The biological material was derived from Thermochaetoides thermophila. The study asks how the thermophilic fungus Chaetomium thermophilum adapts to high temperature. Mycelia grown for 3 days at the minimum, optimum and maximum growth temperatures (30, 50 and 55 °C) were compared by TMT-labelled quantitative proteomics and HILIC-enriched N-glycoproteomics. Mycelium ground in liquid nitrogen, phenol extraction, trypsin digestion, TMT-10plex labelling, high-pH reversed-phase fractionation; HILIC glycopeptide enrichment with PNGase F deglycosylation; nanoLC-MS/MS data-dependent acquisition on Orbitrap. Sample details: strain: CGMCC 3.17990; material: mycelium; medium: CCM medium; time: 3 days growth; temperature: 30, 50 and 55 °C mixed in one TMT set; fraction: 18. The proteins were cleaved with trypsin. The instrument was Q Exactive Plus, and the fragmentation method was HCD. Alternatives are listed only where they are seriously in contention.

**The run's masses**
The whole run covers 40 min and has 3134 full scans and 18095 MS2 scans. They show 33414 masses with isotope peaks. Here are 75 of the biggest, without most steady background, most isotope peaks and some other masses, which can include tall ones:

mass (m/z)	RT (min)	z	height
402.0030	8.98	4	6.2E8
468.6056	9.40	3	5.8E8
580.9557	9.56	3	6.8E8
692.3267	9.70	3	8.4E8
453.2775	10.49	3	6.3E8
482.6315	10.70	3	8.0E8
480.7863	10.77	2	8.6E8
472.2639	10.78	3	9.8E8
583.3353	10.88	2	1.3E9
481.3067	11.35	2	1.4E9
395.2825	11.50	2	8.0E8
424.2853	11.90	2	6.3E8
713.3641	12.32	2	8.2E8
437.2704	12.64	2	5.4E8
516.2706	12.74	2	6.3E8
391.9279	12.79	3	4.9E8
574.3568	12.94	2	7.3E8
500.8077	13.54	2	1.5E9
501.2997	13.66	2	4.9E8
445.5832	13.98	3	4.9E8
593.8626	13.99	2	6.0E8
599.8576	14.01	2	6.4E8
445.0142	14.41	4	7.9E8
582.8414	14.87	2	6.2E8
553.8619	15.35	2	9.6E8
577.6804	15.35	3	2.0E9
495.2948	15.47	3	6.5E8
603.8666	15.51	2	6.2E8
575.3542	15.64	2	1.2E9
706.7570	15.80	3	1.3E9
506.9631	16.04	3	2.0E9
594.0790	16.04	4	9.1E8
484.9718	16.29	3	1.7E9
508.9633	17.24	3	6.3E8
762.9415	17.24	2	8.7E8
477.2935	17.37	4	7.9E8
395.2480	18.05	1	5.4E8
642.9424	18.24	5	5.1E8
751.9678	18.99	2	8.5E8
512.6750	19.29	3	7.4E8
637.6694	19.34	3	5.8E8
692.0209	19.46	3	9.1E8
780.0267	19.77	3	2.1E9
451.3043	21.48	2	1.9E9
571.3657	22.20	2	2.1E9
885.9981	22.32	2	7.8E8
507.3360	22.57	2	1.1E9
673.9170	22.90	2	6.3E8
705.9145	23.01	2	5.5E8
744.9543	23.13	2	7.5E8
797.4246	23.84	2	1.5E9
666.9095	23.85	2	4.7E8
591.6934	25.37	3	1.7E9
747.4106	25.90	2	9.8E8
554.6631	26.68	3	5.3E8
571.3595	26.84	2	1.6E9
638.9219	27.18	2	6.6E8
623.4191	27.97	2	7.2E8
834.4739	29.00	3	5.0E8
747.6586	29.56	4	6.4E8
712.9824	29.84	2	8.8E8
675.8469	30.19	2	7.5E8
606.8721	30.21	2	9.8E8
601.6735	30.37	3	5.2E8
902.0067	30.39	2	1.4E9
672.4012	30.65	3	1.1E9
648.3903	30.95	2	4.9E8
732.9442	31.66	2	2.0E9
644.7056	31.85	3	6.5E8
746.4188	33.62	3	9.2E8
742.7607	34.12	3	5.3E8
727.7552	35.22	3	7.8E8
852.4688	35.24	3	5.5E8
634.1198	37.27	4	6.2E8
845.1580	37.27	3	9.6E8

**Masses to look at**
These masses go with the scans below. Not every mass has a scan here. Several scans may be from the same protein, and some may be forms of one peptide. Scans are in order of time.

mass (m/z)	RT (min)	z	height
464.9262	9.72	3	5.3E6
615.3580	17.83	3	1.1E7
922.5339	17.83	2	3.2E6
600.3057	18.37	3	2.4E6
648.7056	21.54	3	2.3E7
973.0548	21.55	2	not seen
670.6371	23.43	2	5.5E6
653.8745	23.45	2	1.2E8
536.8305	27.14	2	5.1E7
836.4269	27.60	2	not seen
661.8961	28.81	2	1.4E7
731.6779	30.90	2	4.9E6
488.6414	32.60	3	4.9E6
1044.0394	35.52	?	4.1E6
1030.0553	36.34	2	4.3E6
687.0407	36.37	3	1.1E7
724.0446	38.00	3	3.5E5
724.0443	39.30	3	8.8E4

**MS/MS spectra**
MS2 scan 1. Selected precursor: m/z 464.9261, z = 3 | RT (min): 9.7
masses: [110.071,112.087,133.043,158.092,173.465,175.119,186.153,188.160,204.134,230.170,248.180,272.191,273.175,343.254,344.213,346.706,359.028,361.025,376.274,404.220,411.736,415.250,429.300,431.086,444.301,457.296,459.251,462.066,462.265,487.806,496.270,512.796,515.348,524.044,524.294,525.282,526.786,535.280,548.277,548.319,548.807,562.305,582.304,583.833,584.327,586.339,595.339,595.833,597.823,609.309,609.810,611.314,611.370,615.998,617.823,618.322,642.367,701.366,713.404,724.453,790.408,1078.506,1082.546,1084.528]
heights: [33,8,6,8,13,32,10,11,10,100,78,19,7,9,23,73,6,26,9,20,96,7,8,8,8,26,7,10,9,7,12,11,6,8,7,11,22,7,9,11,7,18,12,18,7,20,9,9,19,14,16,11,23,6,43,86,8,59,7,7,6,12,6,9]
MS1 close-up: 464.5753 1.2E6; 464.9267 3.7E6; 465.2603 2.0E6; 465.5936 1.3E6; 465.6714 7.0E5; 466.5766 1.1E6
Shortlist: {"[TMT6plex]-NLEDC[Carbamidomethyl]K[TMT6plex]R": 0.70}
From: AN1-type domain-containing protein (CTHT_0052640, G0SDQ7, Chaetomium thermophilum), if the peptide is right
Peak identities:
R-NH3 immonium 112.087
C(cam) immonium 133.043
y1-NH3 158.092
y1 175.119
tag ion 230.170
b1 344.213
y3^2 346.706
y4^2 404.220
a2 429.300
b2 457.296
precursor-NH3^3 459.251
y2-NH3 515.348
y6^2 525.282
b3 586.339
b4 701.366
y4-NH3 790.408

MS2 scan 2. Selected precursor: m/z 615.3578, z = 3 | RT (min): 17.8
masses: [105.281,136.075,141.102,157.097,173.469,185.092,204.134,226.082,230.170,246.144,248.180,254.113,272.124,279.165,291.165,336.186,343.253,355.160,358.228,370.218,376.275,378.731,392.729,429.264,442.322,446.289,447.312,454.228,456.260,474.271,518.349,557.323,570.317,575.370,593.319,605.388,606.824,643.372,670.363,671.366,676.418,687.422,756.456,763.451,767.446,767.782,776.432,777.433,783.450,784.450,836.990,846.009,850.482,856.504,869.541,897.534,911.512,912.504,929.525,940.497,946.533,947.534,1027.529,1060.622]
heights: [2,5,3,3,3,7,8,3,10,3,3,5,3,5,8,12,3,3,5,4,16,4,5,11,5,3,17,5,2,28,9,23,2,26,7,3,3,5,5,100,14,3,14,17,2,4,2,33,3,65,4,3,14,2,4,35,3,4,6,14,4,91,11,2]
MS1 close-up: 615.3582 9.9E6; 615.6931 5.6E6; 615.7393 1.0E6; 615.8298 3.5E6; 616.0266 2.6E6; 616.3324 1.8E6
Shortlist: {"[TMT6plex]-GAAQNIIPSSTGAAK[TMT6plex]": 0.99}
From: Glyceraldehyde-3-phosphate dehydrogenase (CTHT_0004880, G0RXZ8, Chaetomium thermophilum)
Peak identities:
PS-CO internal 157.097
PS internal 185.092
tag ion 230.170
PSS-H2O internal 254.113
PSS internal 272.124
b2 358.228
y1 376.275
b3 429.264
y2 447.312
y8^2 474.271
y3 518.349
b4 557.323
y4 575.370
a5 643.372
b5 671.366
y5 676.418
a6 756.456
y6 763.451
b6 784.450
y7 850.482
a7 869.541
b7 897.534
y8-H2O 929.525
y8 947.534
y9 1060.622

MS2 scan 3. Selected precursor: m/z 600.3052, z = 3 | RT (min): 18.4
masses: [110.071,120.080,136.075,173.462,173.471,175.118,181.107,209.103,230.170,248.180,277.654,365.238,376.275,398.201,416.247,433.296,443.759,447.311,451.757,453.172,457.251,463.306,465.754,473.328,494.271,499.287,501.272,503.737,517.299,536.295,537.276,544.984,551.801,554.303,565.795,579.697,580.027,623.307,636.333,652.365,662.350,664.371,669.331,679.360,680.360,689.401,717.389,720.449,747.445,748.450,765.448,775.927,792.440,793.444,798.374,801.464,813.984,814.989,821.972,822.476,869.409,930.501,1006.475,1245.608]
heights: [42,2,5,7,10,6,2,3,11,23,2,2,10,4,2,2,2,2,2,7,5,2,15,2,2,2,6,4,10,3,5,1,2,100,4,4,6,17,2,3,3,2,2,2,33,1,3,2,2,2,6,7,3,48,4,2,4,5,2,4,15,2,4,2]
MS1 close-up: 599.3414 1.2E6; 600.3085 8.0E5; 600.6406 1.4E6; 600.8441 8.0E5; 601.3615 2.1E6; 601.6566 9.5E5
Shortlist: {"[TMT6plex]-WTYIHAEDPPQGR": 0.99}
From: Putative sporulation-related protein (CTHT_0047720, G0SAT6, Chaetomium thermophilum)
Peak identities:
H immonium 110.071
Y immonium 136.075
y1 175.118
HA-CO internal 181.107
HA internal 209.103
tag ion 230.170
y5^2 277.654
b1 416.247
HAED internal 453.172
y4 457.251
b5^2 465.754
b2-H2O 499.287
b6^2 501.272
y9^2 503.737
b2 517.299
y5-NH3 537.276
y5 554.303
b7^2 565.795
b8^2 623.307
a3 652.365
b3-H2O 662.350
y6 669.331
b3 680.360
a4 765.448
b4 793.444
y7 798.374
y8 869.409
b5 930.501
y9 1006.475
b8 1245.608

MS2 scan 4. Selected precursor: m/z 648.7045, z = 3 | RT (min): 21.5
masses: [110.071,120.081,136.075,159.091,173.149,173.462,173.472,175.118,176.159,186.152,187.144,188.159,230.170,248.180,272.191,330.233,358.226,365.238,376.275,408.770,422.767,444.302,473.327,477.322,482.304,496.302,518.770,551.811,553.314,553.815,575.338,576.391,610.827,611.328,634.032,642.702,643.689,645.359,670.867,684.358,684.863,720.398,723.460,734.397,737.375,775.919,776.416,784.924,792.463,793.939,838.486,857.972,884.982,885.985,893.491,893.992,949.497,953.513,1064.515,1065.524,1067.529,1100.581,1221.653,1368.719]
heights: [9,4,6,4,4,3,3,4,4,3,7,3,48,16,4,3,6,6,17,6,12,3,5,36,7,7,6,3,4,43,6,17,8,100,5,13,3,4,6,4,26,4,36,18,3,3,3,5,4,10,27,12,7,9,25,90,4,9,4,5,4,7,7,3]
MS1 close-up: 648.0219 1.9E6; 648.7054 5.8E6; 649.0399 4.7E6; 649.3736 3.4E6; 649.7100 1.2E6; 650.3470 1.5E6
Shortlist: {"[TMT6plex]-QK[TMT6plex]EFDDFVTK[TMT6plex]": 0.99}
From: Cytochrome b mRNA-processing protein 4 (CTHT_0014400, G0S1Q1, Chaetomium thermophilum)
Peak identities:
F immonium 120.081
tag ion 230.170
a1 330.233
b1 358.226
y1 376.275
b3^2 422.767
y2 477.322
b4^2 496.302
b5^2 553.815
y3 576.391
b6^2 611.328
precursor-H2O^3 642.702
b7^2 684.863
y4 723.460
b8^2 734.397
b9-H2O^2 775.919
b9-H2O^2 M+1 776.416
b9^2 784.924
y9^2 793.939
y5 838.486
y6 953.513
y7 1100.581
b6 1221.653
b7 1368.719

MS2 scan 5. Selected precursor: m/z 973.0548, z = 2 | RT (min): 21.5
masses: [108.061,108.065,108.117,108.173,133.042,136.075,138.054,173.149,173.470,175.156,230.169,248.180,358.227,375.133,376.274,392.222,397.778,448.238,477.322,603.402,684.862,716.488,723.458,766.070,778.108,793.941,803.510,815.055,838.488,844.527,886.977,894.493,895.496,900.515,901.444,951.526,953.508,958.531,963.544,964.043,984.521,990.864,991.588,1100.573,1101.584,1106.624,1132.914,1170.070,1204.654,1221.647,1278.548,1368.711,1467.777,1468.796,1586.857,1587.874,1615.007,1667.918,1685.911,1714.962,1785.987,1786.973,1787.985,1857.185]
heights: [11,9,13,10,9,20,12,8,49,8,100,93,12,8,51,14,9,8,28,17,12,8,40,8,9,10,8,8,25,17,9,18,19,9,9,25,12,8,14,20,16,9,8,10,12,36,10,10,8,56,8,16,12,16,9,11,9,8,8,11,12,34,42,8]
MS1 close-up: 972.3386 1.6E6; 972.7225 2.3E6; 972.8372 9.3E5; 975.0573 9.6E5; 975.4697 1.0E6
Shortlist: {"[TMT6plex]-QK[TMT6plex]EFDDFVTK[TMT6plex] isolated at M+1": 0.99}
From: Cytochrome b mRNA-processing protein 4 (CTHT_0014400, G0S1Q1, Chaetomium thermophilum)
Peak identities:
tag ion 230.169
b1 358.227
y1 376.274
y2 477.322
b7^2 684.862
y4 723.458
y9^2 793.941
y5 838.488
b3 844.527
y6 953.508
precursor-H2O^2 963.544
precursor-NH3^2 964.043
b4 991.588
y7 1100.573
y7 M+1 1101.584
b5 1106.624
b6 1221.647
b7 1368.711
b8 1467.777
y9 1586.857
y9 M+1 1587.874

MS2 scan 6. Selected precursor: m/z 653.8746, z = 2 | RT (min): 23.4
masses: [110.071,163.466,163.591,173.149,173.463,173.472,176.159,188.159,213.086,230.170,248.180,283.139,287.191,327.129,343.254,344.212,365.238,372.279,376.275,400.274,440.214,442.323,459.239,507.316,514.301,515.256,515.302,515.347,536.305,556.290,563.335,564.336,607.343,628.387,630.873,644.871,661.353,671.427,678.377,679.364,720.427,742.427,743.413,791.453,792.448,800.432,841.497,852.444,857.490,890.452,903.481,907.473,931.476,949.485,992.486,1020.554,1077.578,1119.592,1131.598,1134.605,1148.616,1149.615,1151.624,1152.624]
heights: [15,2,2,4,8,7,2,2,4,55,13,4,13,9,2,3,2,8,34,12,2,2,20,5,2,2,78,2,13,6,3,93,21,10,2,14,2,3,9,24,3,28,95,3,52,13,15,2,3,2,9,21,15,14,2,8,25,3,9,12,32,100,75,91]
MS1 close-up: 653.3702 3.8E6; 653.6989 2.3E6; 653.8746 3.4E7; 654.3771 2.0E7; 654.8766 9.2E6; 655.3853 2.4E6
Shortlist: {"[TMT6plex]-GLDLDGMK[TMT6plex]": 0.99}
From: Aspartate aminotransferase (CTHT_0031520, G0S4M3, Chaetomium thermophilum)
Peak identities:
tag ion 230.170
b1 287.191
a2 372.279
y1 376.275
b2 400.274
y2 507.316
b3 515.302
y3 564.336
b4 628.387
precursor-H2O^2 644.871
y4-H2O 661.353
y4 679.364
b5 743.413
y5 792.448
b6 800.432
y6-NH3 890.452
a7 903.481
y6 907.473
b7 931.476
y7 1020.554
Looks chimeric with: [TMT6plex]-IVNADVPDNLAAC[Carbamidomethyl]K[TMT6plex] (3+), giving b2 442.323, y2 536.305, y3 607.343, y4 678.377, b5 742.427, b6 841.497

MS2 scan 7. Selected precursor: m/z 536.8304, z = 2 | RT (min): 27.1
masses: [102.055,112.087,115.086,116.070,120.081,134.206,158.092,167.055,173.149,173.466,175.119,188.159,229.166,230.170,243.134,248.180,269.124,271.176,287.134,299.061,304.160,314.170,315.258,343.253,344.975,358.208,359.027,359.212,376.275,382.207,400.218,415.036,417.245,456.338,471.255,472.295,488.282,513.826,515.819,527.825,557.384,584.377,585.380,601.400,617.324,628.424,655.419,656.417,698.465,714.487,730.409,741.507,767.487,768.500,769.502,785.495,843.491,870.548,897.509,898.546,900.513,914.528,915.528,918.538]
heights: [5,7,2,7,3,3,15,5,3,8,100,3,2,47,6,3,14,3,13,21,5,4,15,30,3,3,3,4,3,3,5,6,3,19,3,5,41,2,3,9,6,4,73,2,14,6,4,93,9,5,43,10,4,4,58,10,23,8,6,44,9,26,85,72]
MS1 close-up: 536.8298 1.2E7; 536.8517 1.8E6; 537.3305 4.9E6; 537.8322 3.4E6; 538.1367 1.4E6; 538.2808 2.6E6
Shortlist: {"[TMT6plex]-LLEALER": 0.99}
From: Uncharacterized protein (CTHT_0034160, G0S647, Chaetomium thermophilum)
Peak identities:
E immonium 102.055
R-NH3 immonium 112.087
y1-NH3 158.092
y1 175.119
tag ion 230.170
LE internal 243.134
y2-NH3 287.134
y2 304.160
LEA internal 314.170
a1 315.258
b1 343.253
y3-NH3 400.218
y3 417.245
b2 456.338
y4-NH3 471.255
y4 488.282
precursor-H2O^2 527.825
a3 557.384
b3 585.380
y5 617.324
a4 628.424
b4 656.417
y6 730.409
a5 741.507
b5 769.502
a6 870.548
b6 898.546

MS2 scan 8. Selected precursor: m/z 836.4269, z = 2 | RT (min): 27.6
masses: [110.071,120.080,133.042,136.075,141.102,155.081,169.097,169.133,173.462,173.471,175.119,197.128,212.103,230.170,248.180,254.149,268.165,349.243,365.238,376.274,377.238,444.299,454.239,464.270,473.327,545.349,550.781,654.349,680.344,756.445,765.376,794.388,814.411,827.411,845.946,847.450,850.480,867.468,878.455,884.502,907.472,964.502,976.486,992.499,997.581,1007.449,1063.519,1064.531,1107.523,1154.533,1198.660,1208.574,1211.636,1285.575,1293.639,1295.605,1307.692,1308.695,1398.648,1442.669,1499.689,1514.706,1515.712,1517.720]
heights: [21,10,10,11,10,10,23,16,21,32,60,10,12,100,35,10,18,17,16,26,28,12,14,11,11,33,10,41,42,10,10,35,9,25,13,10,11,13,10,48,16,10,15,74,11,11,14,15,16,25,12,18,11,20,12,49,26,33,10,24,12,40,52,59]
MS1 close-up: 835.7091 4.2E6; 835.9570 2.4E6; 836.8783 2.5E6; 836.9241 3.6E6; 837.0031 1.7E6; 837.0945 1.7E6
Shortlist: {"[TMT6plex]-FSTDNLSC[Carbamidomethyl]MIVR": 0.90}
From: Phosphatase 2C-like protein (CTHT_0026620, G0S6L3, Chaetomium thermophilum)
Peak identities:
F immonium 120.080
C(cam) immonium 133.042
y1 175.119
tag ion 230.170
a1 349.243
b1 377.238
b2 464.270
b4 680.344
y6 765.376
b5 794.388
precursor-H2O^2 827.411
y7 878.455
b6 907.472
b7-H2O 976.486
y8 992.499
y9 1107.523
b8 1154.533
y10 1208.574
b9 1285.575
y11 1295.605
b10 1398.648

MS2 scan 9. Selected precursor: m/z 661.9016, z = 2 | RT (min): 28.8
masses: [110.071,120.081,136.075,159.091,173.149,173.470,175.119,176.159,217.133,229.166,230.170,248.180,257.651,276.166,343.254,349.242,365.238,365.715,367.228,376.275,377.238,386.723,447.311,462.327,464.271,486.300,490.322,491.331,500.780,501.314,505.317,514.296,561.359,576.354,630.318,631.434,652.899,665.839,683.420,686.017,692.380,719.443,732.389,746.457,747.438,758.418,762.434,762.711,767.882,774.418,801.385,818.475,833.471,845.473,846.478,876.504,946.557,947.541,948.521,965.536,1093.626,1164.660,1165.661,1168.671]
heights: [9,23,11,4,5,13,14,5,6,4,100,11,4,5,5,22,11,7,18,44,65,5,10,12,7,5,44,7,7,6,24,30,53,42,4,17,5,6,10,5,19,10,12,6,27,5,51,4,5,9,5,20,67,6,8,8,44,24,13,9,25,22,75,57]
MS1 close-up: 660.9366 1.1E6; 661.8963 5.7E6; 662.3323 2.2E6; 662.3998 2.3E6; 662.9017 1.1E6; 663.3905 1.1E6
Shortlist: {"[TMT6plex]-FIAWAEK[TMT6plex]": 0.90}
From: Glutamine-dependent NAD(+) synthetase (CTHT_0066730, G0SGL2, Chaetomium thermophilum)
Peak identities:
F immonium 120.081
W immonium 159.091
tag ion 230.170
a1 349.242
y1 376.275
b1 377.238
a2 462.327
b2 490.322
y2 505.317
b3 561.359
y3 576.354
a4 719.443
b4 747.438
y4 762.434
b5 818.475
y5 833.471
y6 946.557

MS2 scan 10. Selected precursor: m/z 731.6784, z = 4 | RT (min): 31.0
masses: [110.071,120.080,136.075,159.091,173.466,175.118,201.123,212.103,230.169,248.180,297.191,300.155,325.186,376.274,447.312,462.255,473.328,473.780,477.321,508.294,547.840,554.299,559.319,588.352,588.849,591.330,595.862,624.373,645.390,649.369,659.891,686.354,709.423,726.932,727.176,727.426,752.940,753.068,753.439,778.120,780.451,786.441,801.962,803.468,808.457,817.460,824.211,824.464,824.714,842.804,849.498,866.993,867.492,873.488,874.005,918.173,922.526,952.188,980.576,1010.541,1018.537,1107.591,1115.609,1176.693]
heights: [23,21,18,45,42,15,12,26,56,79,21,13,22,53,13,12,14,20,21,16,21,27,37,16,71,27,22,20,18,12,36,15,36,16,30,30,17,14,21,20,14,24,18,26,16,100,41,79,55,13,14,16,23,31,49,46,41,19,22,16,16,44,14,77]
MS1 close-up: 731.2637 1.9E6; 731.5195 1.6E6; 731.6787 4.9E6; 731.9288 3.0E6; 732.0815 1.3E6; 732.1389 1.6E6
Shortlist: {"[TMT6plex]-FVDK[TMT6plex]LEGAVSEIPVYTSK[TMT6plex]PR isolated at M+1": 0.99}
From: Peroxisomal membrane protein PEX14 (CTHT_0004920, G0RY02, Chaetomium thermophilum)
Peak identities:
F immonium 120.080
Y immonium 136.075
y1 175.118
tag ion 230.169
LEG internal 300.155
y13^3 559.319
y8^2 588.849
b3 591.330
b6^2 595.862
b7^2 624.373
y9^2 645.390
b8^2 659.891
b9^2 709.423
precursor-H2O^4 726.932
precursor-NH3^4 727.176
precursor-NH3^4 M+1 727.426
b10^2 752.940
y11^2 753.439
y17^3 778.120
b11-H2O^2 808.457
b11^2 817.460
y19^3 849.498
y14^2 866.993
y14^2 M+1 867.492
b12^2 874.005
b13^2 922.526
y6 980.576
y8 1176.693

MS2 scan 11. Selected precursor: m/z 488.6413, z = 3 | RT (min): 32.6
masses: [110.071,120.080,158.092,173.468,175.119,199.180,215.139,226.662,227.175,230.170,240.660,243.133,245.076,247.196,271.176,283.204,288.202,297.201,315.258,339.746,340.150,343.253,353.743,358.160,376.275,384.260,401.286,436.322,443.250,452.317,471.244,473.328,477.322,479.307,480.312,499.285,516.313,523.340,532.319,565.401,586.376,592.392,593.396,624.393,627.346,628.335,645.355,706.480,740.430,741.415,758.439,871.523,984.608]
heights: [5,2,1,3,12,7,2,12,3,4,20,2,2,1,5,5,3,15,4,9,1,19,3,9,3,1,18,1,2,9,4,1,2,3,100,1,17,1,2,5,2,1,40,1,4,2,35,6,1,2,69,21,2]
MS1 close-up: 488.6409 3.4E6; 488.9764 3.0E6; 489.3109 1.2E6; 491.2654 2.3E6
Shortlist: {"[TMT6plex]-LHLILEDIIR": 0.99}
From: Phosphatase 2C-like protein (CTHT_0026620, G0S6L3, Chaetomium thermophilum)
Peak identities:
H immonium 110.071
y1-NH3 158.092
y1 175.119
LI-CO internal 199.180
LE-CO internal 215.139
LI internal 227.175
tag ion 230.170
b2^2 240.660
LE internal 243.133
ED internal 245.076
y2-NH3 271.176
y2 288.202
b3^2 297.201
a1 315.258
LED-H2O internal 340.150
b1 343.253
b4^2 353.743
LED internal 358.160
y3-NH3 384.260
y3 401.286
a2 452.317
ILED internal 471.244
b2 480.312
y4-NH3 499.285
y4 516.313
b7^2 532.319
a3 565.401
b3 593.396
y5-H2O 627.346
y5 645.355
b4 706.480
y6-H2O 740.430
y6-NH3 741.415
y6 758.439
y7 871.523
y8 984.608

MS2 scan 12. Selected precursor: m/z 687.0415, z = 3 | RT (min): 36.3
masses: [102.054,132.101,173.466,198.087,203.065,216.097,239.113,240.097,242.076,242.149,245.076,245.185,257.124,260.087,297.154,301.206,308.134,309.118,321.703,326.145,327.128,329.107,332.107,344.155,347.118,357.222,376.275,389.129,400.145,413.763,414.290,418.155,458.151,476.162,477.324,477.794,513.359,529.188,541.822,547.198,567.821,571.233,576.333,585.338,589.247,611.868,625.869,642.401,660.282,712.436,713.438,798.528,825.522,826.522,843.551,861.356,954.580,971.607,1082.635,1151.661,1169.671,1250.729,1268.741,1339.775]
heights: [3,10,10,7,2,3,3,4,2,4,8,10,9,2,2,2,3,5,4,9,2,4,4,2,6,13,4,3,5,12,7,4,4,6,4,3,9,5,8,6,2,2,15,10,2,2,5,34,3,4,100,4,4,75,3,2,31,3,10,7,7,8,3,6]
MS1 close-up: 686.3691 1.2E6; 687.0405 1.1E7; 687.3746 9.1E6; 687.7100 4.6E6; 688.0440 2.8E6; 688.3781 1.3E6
Shortlist: {"[TMT6plex]-AIVEAIQQSVASGSDELL": 0.99}
From: BZIP domain-containing protein (CTHT_0012120, G0S127, Chaetomium thermophilum)
Peak identities:
E immonium 102.054
y1 132.101
QS-H2O internal 198.087
SD internal 203.065
QS internal 216.097
GSD-H2O internal 242.076
IQ internal 242.149
DE internal 245.076
y2 245.185
QQ internal 257.124
GSD internal 260.087
b1 301.206
QQS-H2O internal 326.145
SDE internal 332.107
QQS internal 344.155
SGSD internal 347.118
GSDE internal 389.129
b2 414.290
b3 513.359
b4 642.401
b5 713.438
a6 798.528
b6 826.522
b7 954.580
b8 1082.635
b9-H2O 1151.661
b9 1169.671
b10-H2O 1250.729
b10 1268.741
b11 1339.775

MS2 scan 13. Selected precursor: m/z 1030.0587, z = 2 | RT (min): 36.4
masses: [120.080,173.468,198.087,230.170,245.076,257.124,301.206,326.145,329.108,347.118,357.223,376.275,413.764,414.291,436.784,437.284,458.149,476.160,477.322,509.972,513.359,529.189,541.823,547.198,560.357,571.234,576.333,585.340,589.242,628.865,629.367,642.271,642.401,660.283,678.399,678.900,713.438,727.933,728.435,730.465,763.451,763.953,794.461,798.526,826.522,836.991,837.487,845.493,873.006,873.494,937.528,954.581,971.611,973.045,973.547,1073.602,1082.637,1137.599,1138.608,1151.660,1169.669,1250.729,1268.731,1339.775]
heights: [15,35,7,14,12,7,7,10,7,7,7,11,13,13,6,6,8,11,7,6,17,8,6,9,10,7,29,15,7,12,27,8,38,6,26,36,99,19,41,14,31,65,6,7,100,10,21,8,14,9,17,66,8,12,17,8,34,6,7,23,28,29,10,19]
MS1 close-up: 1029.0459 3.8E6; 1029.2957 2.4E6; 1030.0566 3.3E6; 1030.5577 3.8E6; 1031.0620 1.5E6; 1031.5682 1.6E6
Same neutral mass as scan 12, in a different charge state and at about the same time. Shared peaks include that scan's b4, b5, b6, b7, b8, b9, b10 and b11.
Shortlist: {"[TMT6plex]-AIVEAIQQSVASGSDELL": 0.99}
From: BZIP domain-containing protein (CTHT_0012120, G0S127, Chaetomium thermophilum)
Peak identities:
tag ion 230.170
DE internal 245.076
QQ internal 257.124
b1 301.206
SGSD internal 347.118
b2 414.291
b3 513.359
b4 642.401
b5 713.438
a6 798.526
b6 826.522
b7 954.581
b8 1082.637
b9-H2O 1151.660
b9 1169.669
b10-H2O 1250.729
b10 1268.731
b11 1339.775

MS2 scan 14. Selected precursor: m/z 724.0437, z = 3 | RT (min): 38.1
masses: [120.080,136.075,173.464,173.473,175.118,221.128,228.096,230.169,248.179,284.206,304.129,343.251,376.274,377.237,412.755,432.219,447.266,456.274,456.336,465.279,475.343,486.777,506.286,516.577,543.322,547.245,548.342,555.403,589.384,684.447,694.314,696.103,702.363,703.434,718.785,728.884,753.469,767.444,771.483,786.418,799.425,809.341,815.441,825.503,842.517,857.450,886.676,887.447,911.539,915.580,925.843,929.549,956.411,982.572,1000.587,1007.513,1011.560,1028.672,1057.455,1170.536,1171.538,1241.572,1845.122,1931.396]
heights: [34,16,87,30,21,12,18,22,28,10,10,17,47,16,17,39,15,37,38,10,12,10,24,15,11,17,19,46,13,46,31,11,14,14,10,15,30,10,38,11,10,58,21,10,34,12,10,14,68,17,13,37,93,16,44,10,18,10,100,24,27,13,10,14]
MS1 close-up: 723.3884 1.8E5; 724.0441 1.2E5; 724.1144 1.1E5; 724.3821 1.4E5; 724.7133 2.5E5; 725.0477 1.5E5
Shortlist: {"[TMT6plex]-LIVESASALTFDFDAGER": 0.99}
From: Peptidase A1 domain-containing protein (CTHT_0021410, G0S3I8, Chaetomium thermophilum)
Peak identities:
F immonium 120.080
y1 175.118
tag ion 230.169
b1 343.251
y4 432.219
b2 456.336
y5 547.245
b3 555.403
b4 684.447
y6 694.314
b5-H2O 753.469
b5 771.483
y7 809.341
b6 842.517
b7-H2O 911.539
b7 929.549
y8 956.411
b8-H2O 982.572
b8 1000.587
y9 1057.455
y10 1170.536
y10 M+1 1171.538
y11 1241.572

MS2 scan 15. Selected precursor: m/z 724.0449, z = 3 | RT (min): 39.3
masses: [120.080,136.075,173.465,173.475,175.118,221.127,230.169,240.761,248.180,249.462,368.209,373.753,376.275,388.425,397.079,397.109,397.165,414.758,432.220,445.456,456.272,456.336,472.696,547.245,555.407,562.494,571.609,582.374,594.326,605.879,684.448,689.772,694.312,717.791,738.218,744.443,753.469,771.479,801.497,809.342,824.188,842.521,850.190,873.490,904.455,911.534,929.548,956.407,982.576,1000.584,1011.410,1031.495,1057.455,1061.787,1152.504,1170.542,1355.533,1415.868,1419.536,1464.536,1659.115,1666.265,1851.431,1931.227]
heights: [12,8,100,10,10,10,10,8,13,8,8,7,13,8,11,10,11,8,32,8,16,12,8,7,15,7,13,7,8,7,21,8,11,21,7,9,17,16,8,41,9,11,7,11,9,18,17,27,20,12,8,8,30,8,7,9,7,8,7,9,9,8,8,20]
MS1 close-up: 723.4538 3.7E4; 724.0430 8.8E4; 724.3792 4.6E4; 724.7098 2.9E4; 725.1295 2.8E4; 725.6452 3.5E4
The same precursor as scan 14. The peaks in common include scan 14's y1, y4, y5, y6, y7, y8, y9 and y10.
Shortlist: {"[TMT6plex]-LIVESASALTFDFDAGER": 0.99}
From: Peptidase A1 domain-containing protein (CTHT_0021410, G0S3I8, Chaetomium thermophilum)
Peak identities:
F immonium 120.080
y1 175.118
tag ion 230.169
y4 432.220
b2 456.336
y5 547.245
b3 555.407
b4 684.448
y6 694.312
b5-H2O 753.469
b5 771.479
y7 809.342
b6 842.521
b7-H2O 911.534
b7 929.548
y8 956.407
b8-H2O 982.576
b8 1000.584
y9 1057.455
y10 1170.542

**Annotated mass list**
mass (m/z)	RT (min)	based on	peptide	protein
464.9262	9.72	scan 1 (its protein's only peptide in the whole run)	[TMT6plex]-NLEDC[Carbamidomethyl]K[TMT6plex]R (uncertain)	AN1-type domain-containing protein (G0SDQ7), if the peptide is right (rests on one peptide)
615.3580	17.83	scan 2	[TMT6plex]-GAAQNIIPSSTGAAK[TMT6plex]	Glyceraldehyde-3-phosphate dehydrogenase (G0RXZ8)
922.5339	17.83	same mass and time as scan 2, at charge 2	[TMT6plex]-GAAQNIIPSSTGAAK[TMT6plex]	Glyceraldehyde-3-phosphate dehydrogenase (G0RXZ8)
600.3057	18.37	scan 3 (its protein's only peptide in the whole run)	[TMT6plex]-WTYIHAEDPPQGR	Putative sporulation-related protein (G0SAT6) (rests on one peptide)
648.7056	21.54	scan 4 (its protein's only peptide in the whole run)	[TMT6plex]-QK[TMT6plex]EFDDFVTK[TMT6plex]	Cytochrome b mRNA-processing protein 4 (G0S1Q1) (rests on one peptide)
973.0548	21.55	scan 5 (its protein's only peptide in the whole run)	[TMT6plex]-QK[TMT6plex]EFDDFVTK[TMT6plex] isolated at M+1	Cytochrome b mRNA-processing protein 4 (G0S1Q1) (rests on one peptide)
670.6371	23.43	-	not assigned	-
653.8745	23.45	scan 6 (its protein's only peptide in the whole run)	[TMT6plex]-GLDLDGMK[TMT6plex]	Aspartate aminotransferase (G0S4M3) (rests on one peptide)
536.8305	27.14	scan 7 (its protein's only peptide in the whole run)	[TMT6plex]-LLEALER	Uncharacterized protein (G0S647) (rests on one peptide)
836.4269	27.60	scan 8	[TMT6plex]-FSTDNLSC[Carbamidomethyl]MIVR	Phosphatase 2C-like protein (G0S6L3)
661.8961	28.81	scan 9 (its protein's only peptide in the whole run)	[TMT6plex]-FIAWAEK[TMT6plex]	Glutamine-dependent NAD(+) synthetase (G0SGL2) (rests on one peptide)
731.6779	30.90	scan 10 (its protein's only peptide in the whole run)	[TMT6plex]-FVDK[TMT6plex]LEGAVSEIPVYTSK[TMT6plex]PR isolated at M+1	Peroxisomal membrane protein PEX14 (G0RY02) (rests on one peptide)
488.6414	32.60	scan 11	[TMT6plex]-LHLILEDIIR	Phosphatase 2C-like protein (G0S6L3)
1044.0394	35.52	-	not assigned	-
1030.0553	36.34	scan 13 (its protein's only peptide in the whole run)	[TMT6plex]-AIVEAIQQSVASGSDELL	BZIP domain-containing protein (G0S127) (rests on one peptide)
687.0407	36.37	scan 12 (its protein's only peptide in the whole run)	[TMT6plex]-AIVEAIQQSVASGSDELL	BZIP domain-containing protein (G0S127) (rests on one peptide)
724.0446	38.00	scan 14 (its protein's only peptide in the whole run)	[TMT6plex]-LIVESASALTFDFDAGER	Peptidase A1 domain-containing protein (G0S3I8) (rests on one peptide)
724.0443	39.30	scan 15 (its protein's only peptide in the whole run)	[TMT6plex]-LIVESASALTFDFDAGER	Peptidase A1 domain-containing protein (G0S3I8) (rests on one peptide)

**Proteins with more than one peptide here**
- Scans 8 and 11: 2 peptides of Phosphatase 2C-like protein (CTHT_0026620, G0S6L3, Chaetomium thermophilum). These scans cover residues 203-212 and 432-443 of its 573 residues.